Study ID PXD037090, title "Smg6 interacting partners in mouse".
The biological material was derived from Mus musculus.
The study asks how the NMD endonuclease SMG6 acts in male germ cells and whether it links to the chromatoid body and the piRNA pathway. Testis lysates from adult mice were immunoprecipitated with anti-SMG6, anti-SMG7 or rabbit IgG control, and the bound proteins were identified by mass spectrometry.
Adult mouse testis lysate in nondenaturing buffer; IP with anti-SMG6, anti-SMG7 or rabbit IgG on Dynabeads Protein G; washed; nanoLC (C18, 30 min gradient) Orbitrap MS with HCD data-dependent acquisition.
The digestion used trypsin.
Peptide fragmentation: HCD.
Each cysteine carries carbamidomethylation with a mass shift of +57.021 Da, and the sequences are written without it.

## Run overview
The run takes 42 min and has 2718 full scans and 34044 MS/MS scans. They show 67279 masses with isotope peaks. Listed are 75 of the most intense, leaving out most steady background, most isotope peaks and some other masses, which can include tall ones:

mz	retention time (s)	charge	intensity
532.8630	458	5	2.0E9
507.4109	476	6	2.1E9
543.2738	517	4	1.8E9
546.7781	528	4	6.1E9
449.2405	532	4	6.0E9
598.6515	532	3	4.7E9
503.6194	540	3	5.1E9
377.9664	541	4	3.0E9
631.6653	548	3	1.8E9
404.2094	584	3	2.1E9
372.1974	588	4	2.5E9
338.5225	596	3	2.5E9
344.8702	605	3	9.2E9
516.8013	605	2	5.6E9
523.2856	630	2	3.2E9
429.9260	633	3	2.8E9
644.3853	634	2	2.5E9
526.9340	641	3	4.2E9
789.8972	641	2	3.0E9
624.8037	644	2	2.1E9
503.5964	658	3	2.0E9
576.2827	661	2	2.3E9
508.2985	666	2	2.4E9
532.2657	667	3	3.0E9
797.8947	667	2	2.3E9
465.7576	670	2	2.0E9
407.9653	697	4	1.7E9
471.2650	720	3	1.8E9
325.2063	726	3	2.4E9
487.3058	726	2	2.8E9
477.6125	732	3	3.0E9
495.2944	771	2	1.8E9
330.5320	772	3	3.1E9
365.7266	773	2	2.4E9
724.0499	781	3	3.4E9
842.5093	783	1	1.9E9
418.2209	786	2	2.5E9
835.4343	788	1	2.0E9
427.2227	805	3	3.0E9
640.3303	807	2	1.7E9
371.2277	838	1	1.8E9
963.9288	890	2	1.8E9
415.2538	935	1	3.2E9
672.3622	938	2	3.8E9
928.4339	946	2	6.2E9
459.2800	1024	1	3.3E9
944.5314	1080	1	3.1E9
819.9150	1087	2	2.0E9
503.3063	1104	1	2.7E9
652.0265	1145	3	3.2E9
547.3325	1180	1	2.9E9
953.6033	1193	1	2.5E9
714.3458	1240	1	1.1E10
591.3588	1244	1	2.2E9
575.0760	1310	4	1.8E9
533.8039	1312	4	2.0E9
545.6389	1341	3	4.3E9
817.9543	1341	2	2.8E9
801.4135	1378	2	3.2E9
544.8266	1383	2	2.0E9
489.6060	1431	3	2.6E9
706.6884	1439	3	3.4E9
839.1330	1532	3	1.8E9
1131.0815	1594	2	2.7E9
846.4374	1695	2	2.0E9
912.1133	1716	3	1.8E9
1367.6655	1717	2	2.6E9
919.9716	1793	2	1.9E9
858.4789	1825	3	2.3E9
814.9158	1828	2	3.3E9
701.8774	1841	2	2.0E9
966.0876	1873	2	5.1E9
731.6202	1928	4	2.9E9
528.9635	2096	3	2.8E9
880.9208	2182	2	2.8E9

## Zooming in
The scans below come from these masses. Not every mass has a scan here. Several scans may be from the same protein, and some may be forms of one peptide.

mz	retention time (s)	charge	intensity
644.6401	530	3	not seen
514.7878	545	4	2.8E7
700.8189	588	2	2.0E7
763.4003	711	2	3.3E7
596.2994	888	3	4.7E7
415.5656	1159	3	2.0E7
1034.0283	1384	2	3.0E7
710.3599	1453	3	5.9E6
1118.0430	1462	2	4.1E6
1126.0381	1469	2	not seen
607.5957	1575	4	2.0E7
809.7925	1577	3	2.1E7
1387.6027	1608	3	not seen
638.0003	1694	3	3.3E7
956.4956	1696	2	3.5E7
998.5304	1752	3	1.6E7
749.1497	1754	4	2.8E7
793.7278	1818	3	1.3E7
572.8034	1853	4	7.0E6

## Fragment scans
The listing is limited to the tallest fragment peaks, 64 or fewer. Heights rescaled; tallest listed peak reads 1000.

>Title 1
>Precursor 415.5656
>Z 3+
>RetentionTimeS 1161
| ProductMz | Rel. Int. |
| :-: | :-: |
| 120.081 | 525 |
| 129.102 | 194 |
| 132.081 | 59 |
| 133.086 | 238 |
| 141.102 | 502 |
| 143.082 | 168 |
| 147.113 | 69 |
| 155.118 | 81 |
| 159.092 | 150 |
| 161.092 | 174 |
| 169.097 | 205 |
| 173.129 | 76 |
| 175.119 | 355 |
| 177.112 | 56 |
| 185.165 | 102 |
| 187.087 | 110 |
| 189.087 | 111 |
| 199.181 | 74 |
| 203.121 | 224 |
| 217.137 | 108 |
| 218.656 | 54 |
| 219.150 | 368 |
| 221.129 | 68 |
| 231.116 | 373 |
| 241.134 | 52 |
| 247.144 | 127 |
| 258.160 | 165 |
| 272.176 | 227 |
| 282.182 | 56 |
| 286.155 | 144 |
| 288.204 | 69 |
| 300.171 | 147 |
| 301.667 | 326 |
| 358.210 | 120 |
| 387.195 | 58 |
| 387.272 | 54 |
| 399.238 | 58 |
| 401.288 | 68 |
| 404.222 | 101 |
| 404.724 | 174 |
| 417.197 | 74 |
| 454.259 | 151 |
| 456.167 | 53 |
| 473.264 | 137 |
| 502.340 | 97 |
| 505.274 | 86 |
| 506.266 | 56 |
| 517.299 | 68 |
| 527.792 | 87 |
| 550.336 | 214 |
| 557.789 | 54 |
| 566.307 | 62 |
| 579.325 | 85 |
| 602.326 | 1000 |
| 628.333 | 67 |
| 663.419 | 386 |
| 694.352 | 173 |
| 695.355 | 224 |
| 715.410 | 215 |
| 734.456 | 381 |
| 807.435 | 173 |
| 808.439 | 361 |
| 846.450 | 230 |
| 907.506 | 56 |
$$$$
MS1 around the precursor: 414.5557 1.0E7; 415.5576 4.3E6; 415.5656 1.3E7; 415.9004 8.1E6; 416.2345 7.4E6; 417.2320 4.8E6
Candidates: {"LWVMIPSKDR": "very strong"}
Assignments: 159.092 is W immonium; 175.119 is y1; 272.176 is a2; 300.171 is b2; 301.667 is y5²⁺; 358.210 is y6²⁺; 399.238 is b3; 417.197 is internal WVM; 473.264 is y8²⁺; 505.274 is y4; 557.789 is y9-NH3²⁺; 566.307 is y9²⁺; 602.326 is y5; 715.410 is y6; 846.450 is y7

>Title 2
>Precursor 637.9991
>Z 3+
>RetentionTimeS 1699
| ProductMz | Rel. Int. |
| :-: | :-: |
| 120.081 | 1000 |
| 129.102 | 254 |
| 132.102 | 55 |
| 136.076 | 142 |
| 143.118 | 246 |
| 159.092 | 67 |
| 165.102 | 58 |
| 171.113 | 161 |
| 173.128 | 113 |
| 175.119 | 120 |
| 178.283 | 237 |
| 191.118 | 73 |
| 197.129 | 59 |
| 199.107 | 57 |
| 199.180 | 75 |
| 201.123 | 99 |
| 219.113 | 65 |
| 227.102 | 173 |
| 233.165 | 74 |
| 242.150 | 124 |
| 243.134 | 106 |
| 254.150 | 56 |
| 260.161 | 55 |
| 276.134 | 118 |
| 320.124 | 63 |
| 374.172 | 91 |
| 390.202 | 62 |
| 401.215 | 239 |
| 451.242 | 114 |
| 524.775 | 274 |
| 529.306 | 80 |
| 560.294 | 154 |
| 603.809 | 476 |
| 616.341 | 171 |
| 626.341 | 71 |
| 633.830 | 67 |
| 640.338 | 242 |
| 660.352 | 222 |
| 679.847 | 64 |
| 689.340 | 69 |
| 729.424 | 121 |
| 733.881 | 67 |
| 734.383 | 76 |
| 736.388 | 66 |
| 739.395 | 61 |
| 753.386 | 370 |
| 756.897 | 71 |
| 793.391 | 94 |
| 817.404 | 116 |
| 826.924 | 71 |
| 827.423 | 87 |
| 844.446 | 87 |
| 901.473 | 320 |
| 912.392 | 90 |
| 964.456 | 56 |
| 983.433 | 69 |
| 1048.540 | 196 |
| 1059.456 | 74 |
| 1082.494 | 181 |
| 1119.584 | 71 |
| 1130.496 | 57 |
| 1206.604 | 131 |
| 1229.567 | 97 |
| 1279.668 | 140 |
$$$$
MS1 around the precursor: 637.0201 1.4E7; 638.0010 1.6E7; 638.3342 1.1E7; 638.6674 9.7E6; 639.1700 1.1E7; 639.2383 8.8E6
Candidates: {"KLTGKDVNFEFPEFQL": "strong"}
Assignments: 120.081 is F immonium; 132.102 is y1; 242.150 is y2-H2O; 243.134 is y2-NH3; 260.161 is y2; 374.172 is internal EFP; 390.202 is y3-NH3; 640.338 is b11²⁺; 753.386 is b13²⁺; 826.924 is b14²⁺; 827.423 is b14²⁺ iso1; 1279.668 is b11
Another precursor seems to contribute: VASILHDDCAFLSAFGDLSKPER, 4+, precursor 637.82. Ions: 171.113 is b2; 175.119 is y1; 401.215 is y3; 529.306 is y4; 616.341 is y5; 729.424 is y6; 901.473 is y8; 1048.540 is y9; 1082.494 is b10; 1119.584 is y10; 1206.604 is y11; 1229.567 is b11

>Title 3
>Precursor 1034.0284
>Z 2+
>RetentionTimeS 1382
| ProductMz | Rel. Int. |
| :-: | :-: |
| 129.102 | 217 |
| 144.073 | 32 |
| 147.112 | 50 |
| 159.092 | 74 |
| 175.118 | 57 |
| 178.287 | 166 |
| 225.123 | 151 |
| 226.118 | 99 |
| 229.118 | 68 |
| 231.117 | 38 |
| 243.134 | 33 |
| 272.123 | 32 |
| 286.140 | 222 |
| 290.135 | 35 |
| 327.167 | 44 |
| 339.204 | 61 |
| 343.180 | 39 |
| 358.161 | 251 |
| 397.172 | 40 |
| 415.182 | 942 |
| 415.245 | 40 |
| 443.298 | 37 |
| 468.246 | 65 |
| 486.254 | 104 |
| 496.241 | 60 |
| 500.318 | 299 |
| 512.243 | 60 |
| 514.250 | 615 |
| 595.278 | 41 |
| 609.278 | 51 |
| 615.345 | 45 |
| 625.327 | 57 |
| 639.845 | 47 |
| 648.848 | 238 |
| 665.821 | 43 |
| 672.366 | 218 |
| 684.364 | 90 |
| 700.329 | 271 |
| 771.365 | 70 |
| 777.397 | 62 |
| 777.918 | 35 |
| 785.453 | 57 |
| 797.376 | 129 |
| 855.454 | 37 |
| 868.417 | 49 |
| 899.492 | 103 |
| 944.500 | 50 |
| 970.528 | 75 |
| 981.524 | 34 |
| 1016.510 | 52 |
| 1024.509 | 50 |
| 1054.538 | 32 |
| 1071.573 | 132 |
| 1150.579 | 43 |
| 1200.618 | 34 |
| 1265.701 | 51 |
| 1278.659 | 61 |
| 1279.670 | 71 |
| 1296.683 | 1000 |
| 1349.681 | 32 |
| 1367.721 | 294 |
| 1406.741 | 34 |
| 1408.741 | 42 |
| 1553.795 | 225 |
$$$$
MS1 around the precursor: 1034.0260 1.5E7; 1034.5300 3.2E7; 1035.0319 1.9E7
Candidates: {"[Acetyl]-SLDGVWAPQTANIGDGPAKK": "very strong"}
Assignments: 129.102 is y1-H2O; 147.112 is y1; 159.092 is W immonium; 225.123 is b2-H2O; 226.118 is internal PQ; 229.118 is internal LD; 243.134 is b2; 272.123 is internal DGV; 286.140 is internal LDG; 327.167 is internal PQT; 358.161 is b3; 397.172 is b4-H2O; 415.182 is b4; 443.298 is y4; 486.254 is a5; 496.241 is b5-H2O; 500.318 is y5; 512.243 is internal PQTAN; 514.250 is b5; 615.345 is y6; 625.327 is internal PQTANI; 639.845 is y13-H2O²⁺; 648.848 is y13²⁺; 672.366 is y7; 684.364 is y14²⁺; 700.329 is b6; 771.365 is b7; 777.397 is y15²⁺; 785.453 is y8; 855.454 is y17²⁺; 868.417 is b8; 899.492 is y9; 970.528 is y10; 1071.573 is y11; 1279.670 is y13-NH3; 1296.683 is y13; 1367.721 is y14; 1553.795 is y15

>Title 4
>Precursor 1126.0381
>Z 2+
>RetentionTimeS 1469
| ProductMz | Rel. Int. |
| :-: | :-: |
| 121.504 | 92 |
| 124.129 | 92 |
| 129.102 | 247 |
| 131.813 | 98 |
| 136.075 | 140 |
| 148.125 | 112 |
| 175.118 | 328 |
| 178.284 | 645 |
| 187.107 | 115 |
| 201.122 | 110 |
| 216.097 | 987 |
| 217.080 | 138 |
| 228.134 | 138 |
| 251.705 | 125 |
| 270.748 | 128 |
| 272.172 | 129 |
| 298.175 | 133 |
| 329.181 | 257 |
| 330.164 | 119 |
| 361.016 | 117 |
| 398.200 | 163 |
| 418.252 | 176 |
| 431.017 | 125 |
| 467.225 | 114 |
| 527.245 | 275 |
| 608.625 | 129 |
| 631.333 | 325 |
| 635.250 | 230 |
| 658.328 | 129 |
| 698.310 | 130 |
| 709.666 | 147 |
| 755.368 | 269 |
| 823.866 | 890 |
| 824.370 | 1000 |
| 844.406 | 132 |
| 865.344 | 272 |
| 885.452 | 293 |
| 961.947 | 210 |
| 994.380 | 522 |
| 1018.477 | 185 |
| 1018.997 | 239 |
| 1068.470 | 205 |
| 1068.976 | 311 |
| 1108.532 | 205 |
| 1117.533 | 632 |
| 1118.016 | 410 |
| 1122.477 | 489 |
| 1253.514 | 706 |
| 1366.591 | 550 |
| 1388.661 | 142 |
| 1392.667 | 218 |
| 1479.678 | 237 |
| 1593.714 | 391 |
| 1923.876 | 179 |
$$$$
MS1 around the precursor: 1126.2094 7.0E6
Candidates: {"SQISELNLLMKETECNGER": "very strong"}
Assignments: 175.118 is y1; 201.122 is internal IS; 216.097 is b2; 217.080 is internal SE; 228.134 is internal LN; 329.181 is b3; 330.164 is internal ISE; 398.200 is b4-H2O; 527.245 is b5-H2O; 635.250 is y5; 658.328 is b6; 755.368 is b7-NH3; 865.344 is y7; 885.452 is b8; 961.947 is y16²⁺; 994.380 is y8; 1018.477 is y17²⁺; 1117.533 is precursor-NH3²⁺; 1122.477 is y9; 1253.514 is y10; 1366.591 is y11; 1479.678 is y12; 1593.714 is y13

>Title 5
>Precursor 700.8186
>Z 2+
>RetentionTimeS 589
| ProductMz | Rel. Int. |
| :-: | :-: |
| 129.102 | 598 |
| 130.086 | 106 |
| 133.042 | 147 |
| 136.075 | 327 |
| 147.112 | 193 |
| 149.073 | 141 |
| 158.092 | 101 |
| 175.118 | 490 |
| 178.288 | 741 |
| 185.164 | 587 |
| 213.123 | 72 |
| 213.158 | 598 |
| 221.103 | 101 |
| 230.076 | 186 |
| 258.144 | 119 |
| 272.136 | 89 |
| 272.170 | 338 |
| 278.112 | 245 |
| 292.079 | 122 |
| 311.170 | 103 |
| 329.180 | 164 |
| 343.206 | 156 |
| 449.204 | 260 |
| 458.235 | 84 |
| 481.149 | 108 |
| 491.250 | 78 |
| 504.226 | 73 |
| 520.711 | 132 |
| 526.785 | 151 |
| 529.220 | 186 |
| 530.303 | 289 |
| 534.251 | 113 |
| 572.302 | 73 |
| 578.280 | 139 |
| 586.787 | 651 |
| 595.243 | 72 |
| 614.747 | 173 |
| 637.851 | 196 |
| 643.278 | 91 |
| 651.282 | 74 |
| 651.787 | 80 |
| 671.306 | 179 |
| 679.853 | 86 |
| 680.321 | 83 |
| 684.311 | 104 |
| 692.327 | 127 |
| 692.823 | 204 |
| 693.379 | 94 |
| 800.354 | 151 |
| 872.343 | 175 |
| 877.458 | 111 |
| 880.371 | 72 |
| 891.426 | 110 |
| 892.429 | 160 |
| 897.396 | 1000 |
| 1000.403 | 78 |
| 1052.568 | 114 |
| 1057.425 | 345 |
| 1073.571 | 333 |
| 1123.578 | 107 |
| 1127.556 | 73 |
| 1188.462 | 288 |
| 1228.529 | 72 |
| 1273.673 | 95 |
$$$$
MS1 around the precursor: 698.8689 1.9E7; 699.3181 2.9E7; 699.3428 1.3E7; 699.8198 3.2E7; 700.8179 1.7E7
Candidates: {"VLMCPEHETER": "very strong"}
Assignments: 133.042 is C(cam) immonium; 158.092 is y1-NH3; 175.118 is y1; 185.164 is a2; 213.158 is b2; 449.204 is y7²⁺; 504.226 is b4; 520.711 is y8-NH3²⁺; 529.220 is y8²⁺; 534.251 is y4; 651.282 is y10²⁺; 651.787 is y10²⁺ iso1; 671.306 is y5; 800.354 is y6; 880.371 is y7-NH3; 897.396 is y7; 1057.425 is y8; 1188.462 is y9

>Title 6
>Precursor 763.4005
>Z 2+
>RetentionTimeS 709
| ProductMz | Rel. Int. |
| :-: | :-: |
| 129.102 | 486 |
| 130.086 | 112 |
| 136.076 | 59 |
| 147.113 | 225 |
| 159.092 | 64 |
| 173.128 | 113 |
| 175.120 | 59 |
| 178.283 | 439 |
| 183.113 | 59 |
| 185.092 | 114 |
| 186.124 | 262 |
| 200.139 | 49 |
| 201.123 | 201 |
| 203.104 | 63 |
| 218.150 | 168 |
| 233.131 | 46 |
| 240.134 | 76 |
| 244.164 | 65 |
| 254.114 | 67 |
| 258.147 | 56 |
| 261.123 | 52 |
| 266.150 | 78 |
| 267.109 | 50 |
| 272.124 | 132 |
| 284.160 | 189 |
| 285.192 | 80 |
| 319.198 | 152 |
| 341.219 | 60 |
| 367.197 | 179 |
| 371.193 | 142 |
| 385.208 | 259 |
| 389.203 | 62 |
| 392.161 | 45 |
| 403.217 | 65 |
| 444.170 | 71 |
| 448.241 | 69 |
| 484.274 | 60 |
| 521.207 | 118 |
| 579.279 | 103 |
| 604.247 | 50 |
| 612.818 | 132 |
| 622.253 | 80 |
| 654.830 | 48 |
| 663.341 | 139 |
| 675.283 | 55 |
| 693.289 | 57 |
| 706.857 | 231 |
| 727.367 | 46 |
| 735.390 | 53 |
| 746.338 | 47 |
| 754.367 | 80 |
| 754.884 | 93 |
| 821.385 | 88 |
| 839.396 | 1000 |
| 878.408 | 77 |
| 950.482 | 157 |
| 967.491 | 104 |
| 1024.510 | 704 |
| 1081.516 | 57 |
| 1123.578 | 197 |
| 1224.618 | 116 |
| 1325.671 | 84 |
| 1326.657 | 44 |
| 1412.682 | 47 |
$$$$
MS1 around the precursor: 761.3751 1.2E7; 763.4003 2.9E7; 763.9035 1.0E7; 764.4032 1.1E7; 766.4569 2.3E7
Candidates: {"ISTTVGKPYMETAK": "very strong"}
Assignments: 129.102 is y1-H2O; 130.086 is y1-NH3; 136.076 is Y immonium; 147.113 is y1; 173.128 is a2; 183.113 is b2-H2O; 185.092 is internal TT-H2O; 186.124 is internal GK; 200.139 is y2-H2O; 201.123 is b2; 203.104 is internal TT; 218.150 is y2; 261.123 is internal PY; 284.160 is b3-H2O; 285.192 is internal VGK; 319.198 is y3; 385.208 is b4-H2O; 389.203 is internal STTV; 392.161 is internal PYM; 403.217 is b4; 448.241 is y4; 484.274 is b5-H2O; 521.207 is internal PYME; 579.279 is y5; 612.818 is y11²⁺; 622.253 is internal PYMET; 654.830 is b12²⁺; 663.341 is y12²⁺; 693.289 is internal PYMETA; 706.857 is y13²⁺; 754.884 is precursor-NH3²⁺; 821.385 is y7-H2O; 839.396 is y7; 967.491 is y8; 1024.510 is y9; 1123.578 is y10; 1224.618 is y11; 1325.671 is y12

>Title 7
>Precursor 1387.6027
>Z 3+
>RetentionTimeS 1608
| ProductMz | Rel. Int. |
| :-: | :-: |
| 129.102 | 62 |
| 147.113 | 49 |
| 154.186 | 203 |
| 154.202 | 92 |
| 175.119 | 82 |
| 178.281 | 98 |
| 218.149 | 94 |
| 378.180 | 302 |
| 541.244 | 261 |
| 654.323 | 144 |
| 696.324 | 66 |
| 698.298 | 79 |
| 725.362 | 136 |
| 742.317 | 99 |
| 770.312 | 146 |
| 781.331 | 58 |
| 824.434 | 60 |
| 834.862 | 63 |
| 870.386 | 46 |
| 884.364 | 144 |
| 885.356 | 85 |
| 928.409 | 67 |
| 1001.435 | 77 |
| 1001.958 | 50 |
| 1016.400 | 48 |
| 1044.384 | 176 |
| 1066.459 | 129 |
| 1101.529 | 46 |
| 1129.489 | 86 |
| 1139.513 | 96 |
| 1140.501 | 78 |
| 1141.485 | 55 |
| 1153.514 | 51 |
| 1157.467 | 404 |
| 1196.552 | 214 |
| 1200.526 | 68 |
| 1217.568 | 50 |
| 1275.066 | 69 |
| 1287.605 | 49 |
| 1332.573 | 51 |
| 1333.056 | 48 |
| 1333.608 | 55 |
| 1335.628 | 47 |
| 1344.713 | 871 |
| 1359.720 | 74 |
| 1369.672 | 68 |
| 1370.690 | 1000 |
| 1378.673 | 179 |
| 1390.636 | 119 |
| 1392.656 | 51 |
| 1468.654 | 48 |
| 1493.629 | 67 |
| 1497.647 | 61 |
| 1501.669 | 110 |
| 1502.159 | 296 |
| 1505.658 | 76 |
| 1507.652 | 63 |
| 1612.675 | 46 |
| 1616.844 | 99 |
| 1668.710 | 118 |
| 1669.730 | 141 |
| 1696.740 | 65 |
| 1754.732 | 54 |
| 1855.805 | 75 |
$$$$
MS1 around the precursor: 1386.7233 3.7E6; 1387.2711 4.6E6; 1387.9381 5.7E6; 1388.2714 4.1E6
Candidates: {"VSMEDAHNCIPELDNETAMFSVYDGHGGEEVALYCAK with an M+2 precursor": "moderate", "VSMEDAHNCIPELDN[Deamidated]ETAMFSVYDGHGGEEVALYCAK with an M+1 precursor": "very weak"}
Deamidation and a 13C precursor both add about 1 Da.
Assignments for the first candidate: 129.102 is y1-H2O; 147.113 is y1; 218.149 is y2; 378.180 is y3; 541.244 is y4; 654.323 is y5; 698.298 is internal PELDNE; 725.362 is y6; 742.317 is a7; 770.312 is b7; 824.434 is y7; 834.862 is y15²⁺; 884.364 is b8; 1001.435 is y18²⁺; 1044.384 is b9; 1157.467 is b10; 1196.552 is y11; 1333.608 is y12; 1390.636 is y13; 1501.669 is y27²⁺; 1502.159 is y27²⁺ iso1; 1505.658 is y14; 1668.710 is y15; 1754.732 is y31-H2O²⁺

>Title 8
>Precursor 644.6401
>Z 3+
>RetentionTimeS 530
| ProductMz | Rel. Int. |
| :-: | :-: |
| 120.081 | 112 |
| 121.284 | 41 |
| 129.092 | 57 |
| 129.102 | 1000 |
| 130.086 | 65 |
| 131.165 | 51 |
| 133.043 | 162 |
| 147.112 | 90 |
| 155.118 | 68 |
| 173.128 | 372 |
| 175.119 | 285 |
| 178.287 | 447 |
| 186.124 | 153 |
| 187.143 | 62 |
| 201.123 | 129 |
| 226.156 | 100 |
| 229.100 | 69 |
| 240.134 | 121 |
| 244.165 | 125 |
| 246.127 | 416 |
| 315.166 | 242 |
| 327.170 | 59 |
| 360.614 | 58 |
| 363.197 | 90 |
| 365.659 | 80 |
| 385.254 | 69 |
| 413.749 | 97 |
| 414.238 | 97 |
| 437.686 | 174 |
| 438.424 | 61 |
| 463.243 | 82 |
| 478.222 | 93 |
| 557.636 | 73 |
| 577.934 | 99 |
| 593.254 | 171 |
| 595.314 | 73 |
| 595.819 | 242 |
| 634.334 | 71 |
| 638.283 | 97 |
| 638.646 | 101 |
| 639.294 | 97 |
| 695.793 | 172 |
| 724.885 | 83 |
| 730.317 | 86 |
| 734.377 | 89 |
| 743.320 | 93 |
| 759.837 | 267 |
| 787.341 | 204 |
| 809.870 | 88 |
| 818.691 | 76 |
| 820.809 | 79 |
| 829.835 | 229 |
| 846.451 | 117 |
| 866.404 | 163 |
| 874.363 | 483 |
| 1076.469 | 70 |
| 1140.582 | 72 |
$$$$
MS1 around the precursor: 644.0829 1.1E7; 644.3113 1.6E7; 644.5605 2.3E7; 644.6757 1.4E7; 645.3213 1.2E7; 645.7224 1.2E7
Candidates: {"SLNVKDSGGTVSGHDDTSR": "very strong"}
Assignments: 173.128 is a2; 175.119 is y1; 201.123 is b2; 315.166 is b3; 363.197 is y3; 365.659 is y6²⁺; 414.238 is b4; 437.686 is y8²⁺; 478.222 is y4; 577.934 is y17³⁺; 593.254 is y5; 638.283 is y13²⁺; 638.646 is precursor-H2O³⁺; 695.793 is y14²⁺; 730.317 is y6; 759.837 is y15²⁺; 787.341 is y7; 866.404 is y17²⁺; 874.363 is y8

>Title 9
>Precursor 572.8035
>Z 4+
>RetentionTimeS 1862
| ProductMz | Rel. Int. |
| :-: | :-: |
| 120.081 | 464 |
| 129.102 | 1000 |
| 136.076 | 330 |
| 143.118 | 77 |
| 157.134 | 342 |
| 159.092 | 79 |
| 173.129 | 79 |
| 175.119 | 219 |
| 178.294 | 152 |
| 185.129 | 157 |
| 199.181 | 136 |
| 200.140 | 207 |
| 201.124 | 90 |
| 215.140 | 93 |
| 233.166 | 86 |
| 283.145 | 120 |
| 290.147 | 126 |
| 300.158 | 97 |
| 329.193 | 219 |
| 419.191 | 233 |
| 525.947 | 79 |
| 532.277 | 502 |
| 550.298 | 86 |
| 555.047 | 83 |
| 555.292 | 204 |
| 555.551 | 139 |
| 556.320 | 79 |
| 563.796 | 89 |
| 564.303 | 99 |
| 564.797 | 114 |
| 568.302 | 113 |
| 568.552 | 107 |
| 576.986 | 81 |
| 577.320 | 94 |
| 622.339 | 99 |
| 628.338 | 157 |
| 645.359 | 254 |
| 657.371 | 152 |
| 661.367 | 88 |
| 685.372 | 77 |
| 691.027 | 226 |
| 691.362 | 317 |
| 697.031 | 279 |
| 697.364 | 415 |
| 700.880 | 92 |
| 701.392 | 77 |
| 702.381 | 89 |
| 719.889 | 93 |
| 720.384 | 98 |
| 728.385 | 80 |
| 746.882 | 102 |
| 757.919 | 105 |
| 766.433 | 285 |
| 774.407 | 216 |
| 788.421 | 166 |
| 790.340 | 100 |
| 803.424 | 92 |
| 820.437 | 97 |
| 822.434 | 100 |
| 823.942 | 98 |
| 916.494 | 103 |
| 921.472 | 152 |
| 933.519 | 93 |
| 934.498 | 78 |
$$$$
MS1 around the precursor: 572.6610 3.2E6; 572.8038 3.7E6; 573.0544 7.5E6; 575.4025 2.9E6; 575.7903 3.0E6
Candidates: {"AKEEALAHFEKLFEILEDR": "very strong"}
Assignments: 120.081 is F immonium; 175.119 is y1; 200.140 is b2; 290.147 is y2; 419.191 is y3; 525.947 is y12³⁺; 532.277 is y4; 555.047 is y18⁴⁺; 568.302 is precursor-H2O⁴⁺; 568.552 is precursor-NH3⁴⁺; 628.338 is y5-NH3; 645.359 is y5; 697.031 is y17³⁺; 697.364 is y17³⁺ iso1; 719.889 is y11²⁺; 720.384 is y11²⁺ iso1; 757.919 is b13²⁺; 774.407 is y6; 788.421 is y12²⁺; 822.434 is b14²⁺; 823.942 is y13²⁺; 921.472 is y7

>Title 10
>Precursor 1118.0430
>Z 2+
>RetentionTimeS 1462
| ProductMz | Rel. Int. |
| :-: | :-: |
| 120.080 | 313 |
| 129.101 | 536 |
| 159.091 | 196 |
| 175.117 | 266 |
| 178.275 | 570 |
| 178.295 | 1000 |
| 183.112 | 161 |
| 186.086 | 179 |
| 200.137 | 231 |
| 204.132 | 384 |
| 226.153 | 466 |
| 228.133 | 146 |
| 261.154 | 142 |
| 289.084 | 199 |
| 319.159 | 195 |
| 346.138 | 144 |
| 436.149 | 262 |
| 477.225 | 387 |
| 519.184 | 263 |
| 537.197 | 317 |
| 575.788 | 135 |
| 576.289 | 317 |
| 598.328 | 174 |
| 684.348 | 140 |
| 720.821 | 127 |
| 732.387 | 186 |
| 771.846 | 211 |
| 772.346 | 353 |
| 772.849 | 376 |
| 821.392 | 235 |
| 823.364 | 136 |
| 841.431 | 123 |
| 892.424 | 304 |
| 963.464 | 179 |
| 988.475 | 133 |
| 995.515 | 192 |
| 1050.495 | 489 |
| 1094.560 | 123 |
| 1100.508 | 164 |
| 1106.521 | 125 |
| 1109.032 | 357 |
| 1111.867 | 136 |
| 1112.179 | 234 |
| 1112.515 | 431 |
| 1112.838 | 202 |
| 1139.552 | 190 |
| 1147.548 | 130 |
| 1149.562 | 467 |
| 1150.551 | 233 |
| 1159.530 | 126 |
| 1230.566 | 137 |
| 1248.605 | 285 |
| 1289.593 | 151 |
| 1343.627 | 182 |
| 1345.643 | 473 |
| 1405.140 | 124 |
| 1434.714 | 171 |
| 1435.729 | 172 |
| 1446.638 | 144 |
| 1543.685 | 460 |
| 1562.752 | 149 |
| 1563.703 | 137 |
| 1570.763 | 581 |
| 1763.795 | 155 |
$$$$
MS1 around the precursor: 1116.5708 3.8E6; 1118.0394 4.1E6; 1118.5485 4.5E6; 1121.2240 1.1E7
Candidates: {"[Acetyl]-MDFTQPKPATALCGVVSADGK": "very strong"}
Assignments: 120.080 is F immonium; 129.101 is y1-H2O; 204.132 is y2; 289.084 is b2; 319.159 is y3; 436.149 is b3; 477.225 is y5; 519.184 is b4-H2O; 537.197 is b4; 576.289 is y6; 732.387 is y8; 771.846 is b14-H2O²⁺; 772.346 is b14-NH3²⁺; 772.849 is b14-NH3²⁺ iso1; 821.392 is b15-H2O²⁺; 841.431 is y17-NH3²⁺; 892.424 is y9; 988.475 is y10-NH3; 1109.032 is precursor-H2O²⁺; 1159.530 is b10; 1230.566 is b11; 1248.605 is y13; 1343.627 is b12; 1345.643 is y14; 1543.685 is b14-NH3

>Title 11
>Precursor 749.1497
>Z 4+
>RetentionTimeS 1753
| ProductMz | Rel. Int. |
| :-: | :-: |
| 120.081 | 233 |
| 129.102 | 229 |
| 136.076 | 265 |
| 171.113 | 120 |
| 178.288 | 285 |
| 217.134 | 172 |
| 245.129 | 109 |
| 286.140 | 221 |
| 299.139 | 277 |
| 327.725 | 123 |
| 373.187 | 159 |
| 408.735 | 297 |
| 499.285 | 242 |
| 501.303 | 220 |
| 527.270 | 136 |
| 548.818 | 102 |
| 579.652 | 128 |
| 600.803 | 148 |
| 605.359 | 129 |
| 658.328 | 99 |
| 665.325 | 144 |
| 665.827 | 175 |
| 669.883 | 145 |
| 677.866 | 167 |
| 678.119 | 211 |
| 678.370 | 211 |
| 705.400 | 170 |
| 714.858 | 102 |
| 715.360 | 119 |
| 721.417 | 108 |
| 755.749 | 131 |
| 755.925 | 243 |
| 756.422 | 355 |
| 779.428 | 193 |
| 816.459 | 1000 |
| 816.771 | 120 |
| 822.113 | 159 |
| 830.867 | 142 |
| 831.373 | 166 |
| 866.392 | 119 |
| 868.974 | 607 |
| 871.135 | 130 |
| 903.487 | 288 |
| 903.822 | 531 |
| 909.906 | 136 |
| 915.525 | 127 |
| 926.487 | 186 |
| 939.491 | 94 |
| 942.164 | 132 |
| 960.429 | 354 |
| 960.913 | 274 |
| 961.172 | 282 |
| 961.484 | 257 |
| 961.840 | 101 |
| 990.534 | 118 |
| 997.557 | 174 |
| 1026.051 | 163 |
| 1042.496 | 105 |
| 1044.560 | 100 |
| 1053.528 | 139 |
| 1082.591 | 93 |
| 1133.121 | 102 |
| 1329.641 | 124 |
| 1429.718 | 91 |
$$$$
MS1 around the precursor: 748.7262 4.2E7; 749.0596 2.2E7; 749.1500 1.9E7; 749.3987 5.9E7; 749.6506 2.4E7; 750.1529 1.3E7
Candidates: {"LGDPFQATLAKDPETAELVPMDLIRPR": "very strong"}
Assignments: 120.081 is F immonium; 171.113 is b2; 286.140 is b3; 327.725 is y5²⁺; 373.187 is internal PFQ; 499.285 is y8²⁺; 548.818 is y9²⁺; 579.652 is y15³⁺; 605.359 is y10²⁺; 669.883 is y11²⁺; 677.866 is y24⁴⁺; 678.119 is y24⁴⁺ iso1; 678.370 is y24⁴⁺ iso2; 705.400 is y12²⁺; 755.749 is y20³⁺; 755.925 is y13²⁺; 756.422 is y13²⁺ iso1; 779.428 is y21³⁺; 822.113 is y22³⁺; 868.974 is y15²⁺; 871.135 is y23³⁺; 903.487 is y24³⁺; 903.822 is y24³⁺ iso1; 926.487 is y16²⁺; 990.534 is y17²⁺; 997.557 is y8; 1026.051 is y18²⁺; 1082.591 is y19²⁺; 1133.121 is y20²⁺

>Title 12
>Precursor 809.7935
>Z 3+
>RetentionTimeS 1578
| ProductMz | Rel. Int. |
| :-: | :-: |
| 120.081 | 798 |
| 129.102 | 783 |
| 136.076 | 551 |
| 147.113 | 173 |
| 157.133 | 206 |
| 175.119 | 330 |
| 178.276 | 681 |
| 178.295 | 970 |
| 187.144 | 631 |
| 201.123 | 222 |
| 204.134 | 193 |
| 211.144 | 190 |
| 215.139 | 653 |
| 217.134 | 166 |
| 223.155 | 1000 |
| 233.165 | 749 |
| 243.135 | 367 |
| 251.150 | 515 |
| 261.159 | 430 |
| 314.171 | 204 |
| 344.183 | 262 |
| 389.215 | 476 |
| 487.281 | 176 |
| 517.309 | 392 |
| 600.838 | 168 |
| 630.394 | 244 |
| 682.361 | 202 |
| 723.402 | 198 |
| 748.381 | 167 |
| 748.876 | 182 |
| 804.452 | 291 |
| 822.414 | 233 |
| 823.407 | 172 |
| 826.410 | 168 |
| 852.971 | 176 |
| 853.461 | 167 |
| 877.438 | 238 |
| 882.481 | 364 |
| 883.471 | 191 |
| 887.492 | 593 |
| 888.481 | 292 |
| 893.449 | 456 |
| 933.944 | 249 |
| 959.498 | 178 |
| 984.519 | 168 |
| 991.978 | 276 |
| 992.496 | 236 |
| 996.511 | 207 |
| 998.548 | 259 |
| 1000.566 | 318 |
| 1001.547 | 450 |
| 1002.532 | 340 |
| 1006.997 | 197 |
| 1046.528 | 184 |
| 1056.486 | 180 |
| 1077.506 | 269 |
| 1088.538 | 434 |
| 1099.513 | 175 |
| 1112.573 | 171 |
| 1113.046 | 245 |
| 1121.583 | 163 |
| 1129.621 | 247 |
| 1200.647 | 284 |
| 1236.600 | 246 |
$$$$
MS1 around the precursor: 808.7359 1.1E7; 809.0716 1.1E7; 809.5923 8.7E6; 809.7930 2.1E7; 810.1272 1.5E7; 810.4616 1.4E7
Candidates: {"FLEQQNKILLAELEQLKGQGK": "very strong"}
Assignments: 120.081 is F immonium; 129.102 is y1-H2O; 147.113 is y1; 204.134 is y2; 233.165 is a2; 261.159 is b2; 314.171 is internal LAE; 389.215 is y4; 517.309 is y5; 600.838 is y11²⁺; 630.394 is y6; 887.492 is y8; 984.519 is b8-NH3; 1000.566 is y9; 1001.547 is b8; 1129.621 is y10; 1200.647 is y11

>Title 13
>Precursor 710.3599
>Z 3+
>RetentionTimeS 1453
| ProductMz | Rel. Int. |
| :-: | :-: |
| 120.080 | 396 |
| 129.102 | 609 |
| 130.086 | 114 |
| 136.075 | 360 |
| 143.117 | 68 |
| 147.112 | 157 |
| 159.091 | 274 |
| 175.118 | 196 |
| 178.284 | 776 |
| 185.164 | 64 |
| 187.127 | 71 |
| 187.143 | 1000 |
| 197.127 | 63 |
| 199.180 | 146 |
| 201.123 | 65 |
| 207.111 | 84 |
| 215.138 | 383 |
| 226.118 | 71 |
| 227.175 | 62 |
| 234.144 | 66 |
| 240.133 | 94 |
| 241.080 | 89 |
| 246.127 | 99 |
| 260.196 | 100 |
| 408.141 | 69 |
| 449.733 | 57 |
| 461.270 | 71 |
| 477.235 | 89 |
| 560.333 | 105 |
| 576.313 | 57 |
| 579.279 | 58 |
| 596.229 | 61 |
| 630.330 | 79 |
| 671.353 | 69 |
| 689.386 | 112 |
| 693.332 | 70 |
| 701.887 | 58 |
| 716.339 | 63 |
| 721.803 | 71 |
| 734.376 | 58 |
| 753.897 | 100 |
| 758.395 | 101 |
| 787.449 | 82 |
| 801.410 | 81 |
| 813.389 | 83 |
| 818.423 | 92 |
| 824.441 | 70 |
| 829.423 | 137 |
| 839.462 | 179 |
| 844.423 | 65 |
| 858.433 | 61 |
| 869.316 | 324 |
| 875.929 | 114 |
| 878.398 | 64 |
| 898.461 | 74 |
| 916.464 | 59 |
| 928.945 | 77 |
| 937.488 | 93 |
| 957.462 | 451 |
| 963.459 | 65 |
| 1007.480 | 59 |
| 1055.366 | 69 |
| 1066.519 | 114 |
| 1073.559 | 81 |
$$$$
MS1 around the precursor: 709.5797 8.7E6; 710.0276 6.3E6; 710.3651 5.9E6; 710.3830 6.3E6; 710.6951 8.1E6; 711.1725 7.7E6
Candidates: {"SFRPAAQASFEDYVVNISK": "very strong"}
Assignments: 120.080 is F immonium; 129.102 is y1-H2O; 130.086 is y1-NH3; 136.075 is Y immonium; 147.112 is y1; 207.111 is a2; 234.144 is y2; 240.133 is internal PAA; 408.141 is internal EDY; 449.733 is b9-H2O²⁺; 461.270 is y4; 477.235 is internal DYVV; 560.333 is y5; 630.330 is b6; 758.395 is b7; 829.423 is b8; 898.461 is b9-H2O; 916.464 is b9; 937.488 is y8; 1066.519 is y9

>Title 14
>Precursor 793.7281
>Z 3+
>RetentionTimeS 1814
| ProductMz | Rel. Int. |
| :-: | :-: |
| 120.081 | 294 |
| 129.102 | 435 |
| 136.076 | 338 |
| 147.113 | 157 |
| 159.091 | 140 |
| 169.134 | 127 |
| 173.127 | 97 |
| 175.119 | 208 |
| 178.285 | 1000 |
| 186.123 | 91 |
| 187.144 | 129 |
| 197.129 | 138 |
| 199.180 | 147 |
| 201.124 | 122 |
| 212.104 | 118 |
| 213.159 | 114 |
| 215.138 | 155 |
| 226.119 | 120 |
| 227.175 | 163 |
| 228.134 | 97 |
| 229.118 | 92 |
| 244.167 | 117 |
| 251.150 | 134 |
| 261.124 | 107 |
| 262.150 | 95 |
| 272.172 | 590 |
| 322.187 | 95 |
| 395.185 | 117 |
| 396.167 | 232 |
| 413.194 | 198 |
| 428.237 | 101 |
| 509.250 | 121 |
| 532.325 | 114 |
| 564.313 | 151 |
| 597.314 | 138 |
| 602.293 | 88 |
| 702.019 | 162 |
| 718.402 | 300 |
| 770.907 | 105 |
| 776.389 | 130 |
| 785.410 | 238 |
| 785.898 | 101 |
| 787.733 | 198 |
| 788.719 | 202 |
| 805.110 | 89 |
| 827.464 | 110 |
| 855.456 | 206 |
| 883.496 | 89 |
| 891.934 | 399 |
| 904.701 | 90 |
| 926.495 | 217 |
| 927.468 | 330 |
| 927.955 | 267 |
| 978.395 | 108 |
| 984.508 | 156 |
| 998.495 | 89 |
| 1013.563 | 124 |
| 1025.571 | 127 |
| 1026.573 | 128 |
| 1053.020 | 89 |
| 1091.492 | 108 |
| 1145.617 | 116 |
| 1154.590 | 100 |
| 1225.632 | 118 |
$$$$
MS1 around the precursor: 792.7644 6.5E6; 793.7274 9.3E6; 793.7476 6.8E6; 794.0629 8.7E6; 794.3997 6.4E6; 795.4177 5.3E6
Candidates: {"QFHLAPVMDDAEVAHWFLPR": "very strong"}
Assignments: 120.081 is F immonium; 159.091 is W immonium; 175.119 is y1; 272.172 is y2; 322.187 is internal HLA; 395.185 is b3-H2O; 396.167 is b3-NH3; 413.194 is b3; 428.237 is y6²⁺; 509.250 is b4-NH3; 532.325 is y4; 597.314 is b5; 702.019 is y18³⁺; 718.402 is y5; 787.733 is precursor-H2O³⁺; 855.456 is y6; 891.934 is y15²⁺; 926.495 is y7; 927.468 is y16²⁺; 1025.571 is y8; 1026.573 is y8 iso1; 1154.590 is y9; 1225.632 is y10

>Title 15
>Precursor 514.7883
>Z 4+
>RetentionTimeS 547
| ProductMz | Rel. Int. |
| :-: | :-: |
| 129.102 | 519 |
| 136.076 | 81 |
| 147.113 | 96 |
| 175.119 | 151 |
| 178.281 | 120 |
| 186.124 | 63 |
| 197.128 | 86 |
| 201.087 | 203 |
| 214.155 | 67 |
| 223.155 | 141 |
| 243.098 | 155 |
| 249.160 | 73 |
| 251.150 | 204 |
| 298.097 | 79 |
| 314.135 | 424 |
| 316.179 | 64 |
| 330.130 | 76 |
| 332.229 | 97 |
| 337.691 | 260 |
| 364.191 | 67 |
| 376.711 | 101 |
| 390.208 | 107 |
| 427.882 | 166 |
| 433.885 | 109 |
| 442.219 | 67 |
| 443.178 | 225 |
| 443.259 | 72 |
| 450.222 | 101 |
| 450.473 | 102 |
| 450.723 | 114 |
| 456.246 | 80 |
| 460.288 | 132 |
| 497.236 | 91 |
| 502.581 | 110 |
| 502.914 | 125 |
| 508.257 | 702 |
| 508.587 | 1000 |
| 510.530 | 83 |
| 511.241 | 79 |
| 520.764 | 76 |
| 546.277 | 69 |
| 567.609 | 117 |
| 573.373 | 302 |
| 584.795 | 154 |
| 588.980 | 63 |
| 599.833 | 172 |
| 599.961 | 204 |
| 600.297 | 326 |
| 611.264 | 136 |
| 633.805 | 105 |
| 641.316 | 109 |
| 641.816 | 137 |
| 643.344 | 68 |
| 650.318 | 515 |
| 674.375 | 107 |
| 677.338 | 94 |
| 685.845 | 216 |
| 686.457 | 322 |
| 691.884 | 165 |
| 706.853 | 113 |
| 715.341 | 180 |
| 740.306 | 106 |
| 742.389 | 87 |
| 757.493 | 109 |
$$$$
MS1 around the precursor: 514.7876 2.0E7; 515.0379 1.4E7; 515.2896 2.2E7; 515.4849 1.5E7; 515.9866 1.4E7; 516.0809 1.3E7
Candidates: {"HLSAHKPSPENTALLQGKK": "very strong"}
Assignments: 129.102 is y1-H2O; 147.113 is y1; 223.155 is a2; 251.150 is b2; 314.135 is internal SPE; 332.229 is y3; 337.691 is b6²⁺; 433.885 is b12³⁺; 443.259 is y4-NH3; 460.288 is y4; 510.530 is precursor-NH3⁴⁺; 546.277 is b5; 573.373 is y5; 641.316 is b12-H2O²⁺; 641.816 is b12-NH3²⁺; 674.375 is b6; 677.338 is b13-NH3²⁺; 685.845 is b13²⁺; 686.457 is y6; 691.884 is y13²⁺; 742.389 is b14²⁺; 757.493 is y7

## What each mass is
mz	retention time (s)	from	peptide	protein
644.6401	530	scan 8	SLNVKDSGGTVSGHDDTSR	Cenpc
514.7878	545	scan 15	HLSAHKPSPENTALLQGKK	Cenpc
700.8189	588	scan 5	VLMCPEHETER	Trim36
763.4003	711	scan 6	ISTTVGKPYMETAK	Actl7a
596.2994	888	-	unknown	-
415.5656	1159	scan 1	LWVMIPSKDR	Cenpc
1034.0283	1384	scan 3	[Acetyl]-SLDGVWAPQTANIGDGPAKK	Actl7a
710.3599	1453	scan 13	SFRPAAQASFEDYVVNISK	Trim36
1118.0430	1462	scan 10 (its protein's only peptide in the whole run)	[Acetyl]-MDFTQPKPATALCGVVSADGK	Pds5a (rests on one peptide)
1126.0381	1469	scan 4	SQISELNLLMKETECNGER	Trim36
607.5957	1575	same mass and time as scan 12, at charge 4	FLEQQNKILLAELEQLKGQGK	Vim
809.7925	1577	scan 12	FLEQQNKILLAELEQLKGQGK	Vim
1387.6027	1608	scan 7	VSMEDAHNCIPELDNETAMFSVYDGHGGEEVALYCAK with an M+2 precursor (uncertain)	Ppm1g
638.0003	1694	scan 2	KLTGKDVNFEFPEFQL	Rps7
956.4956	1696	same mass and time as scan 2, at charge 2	KLTGKDVNFEFPEFQL	Rps7
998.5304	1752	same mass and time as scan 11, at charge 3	LGDPFQATLAKDPETAELVPMDLIRPR	Cenpc
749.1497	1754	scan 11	LGDPFQATLAKDPETAELVPMDLIRPR	Cenpc
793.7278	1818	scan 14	QFHLAPVMDDAEVAHWFLPR	Nmt2
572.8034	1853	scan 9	AKEEALAHFEKLFEILEDR	Trim36

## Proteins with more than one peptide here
- Scans 1, 8, 11 and 15: 4 peptides of Centromere protein C (Cenpc, P49452). These scans cover residues 285-313, 558-576 and 781-807 of its 906 residues.
- Scans 3 and 6: 2 peptides of Actin-like protein 7A (Actl7a, Q9QY84). These scans cover residues 2-21 and 100-113 of its 440 residues.
- Scans 4, 5, 9 and 13: 4 peptides of E3 ubiquitin-protein ligase Trim36 (Trim36, Q80WG7). These scans cover residues 209-219, 276-313 and 384-402 of its 729 residues.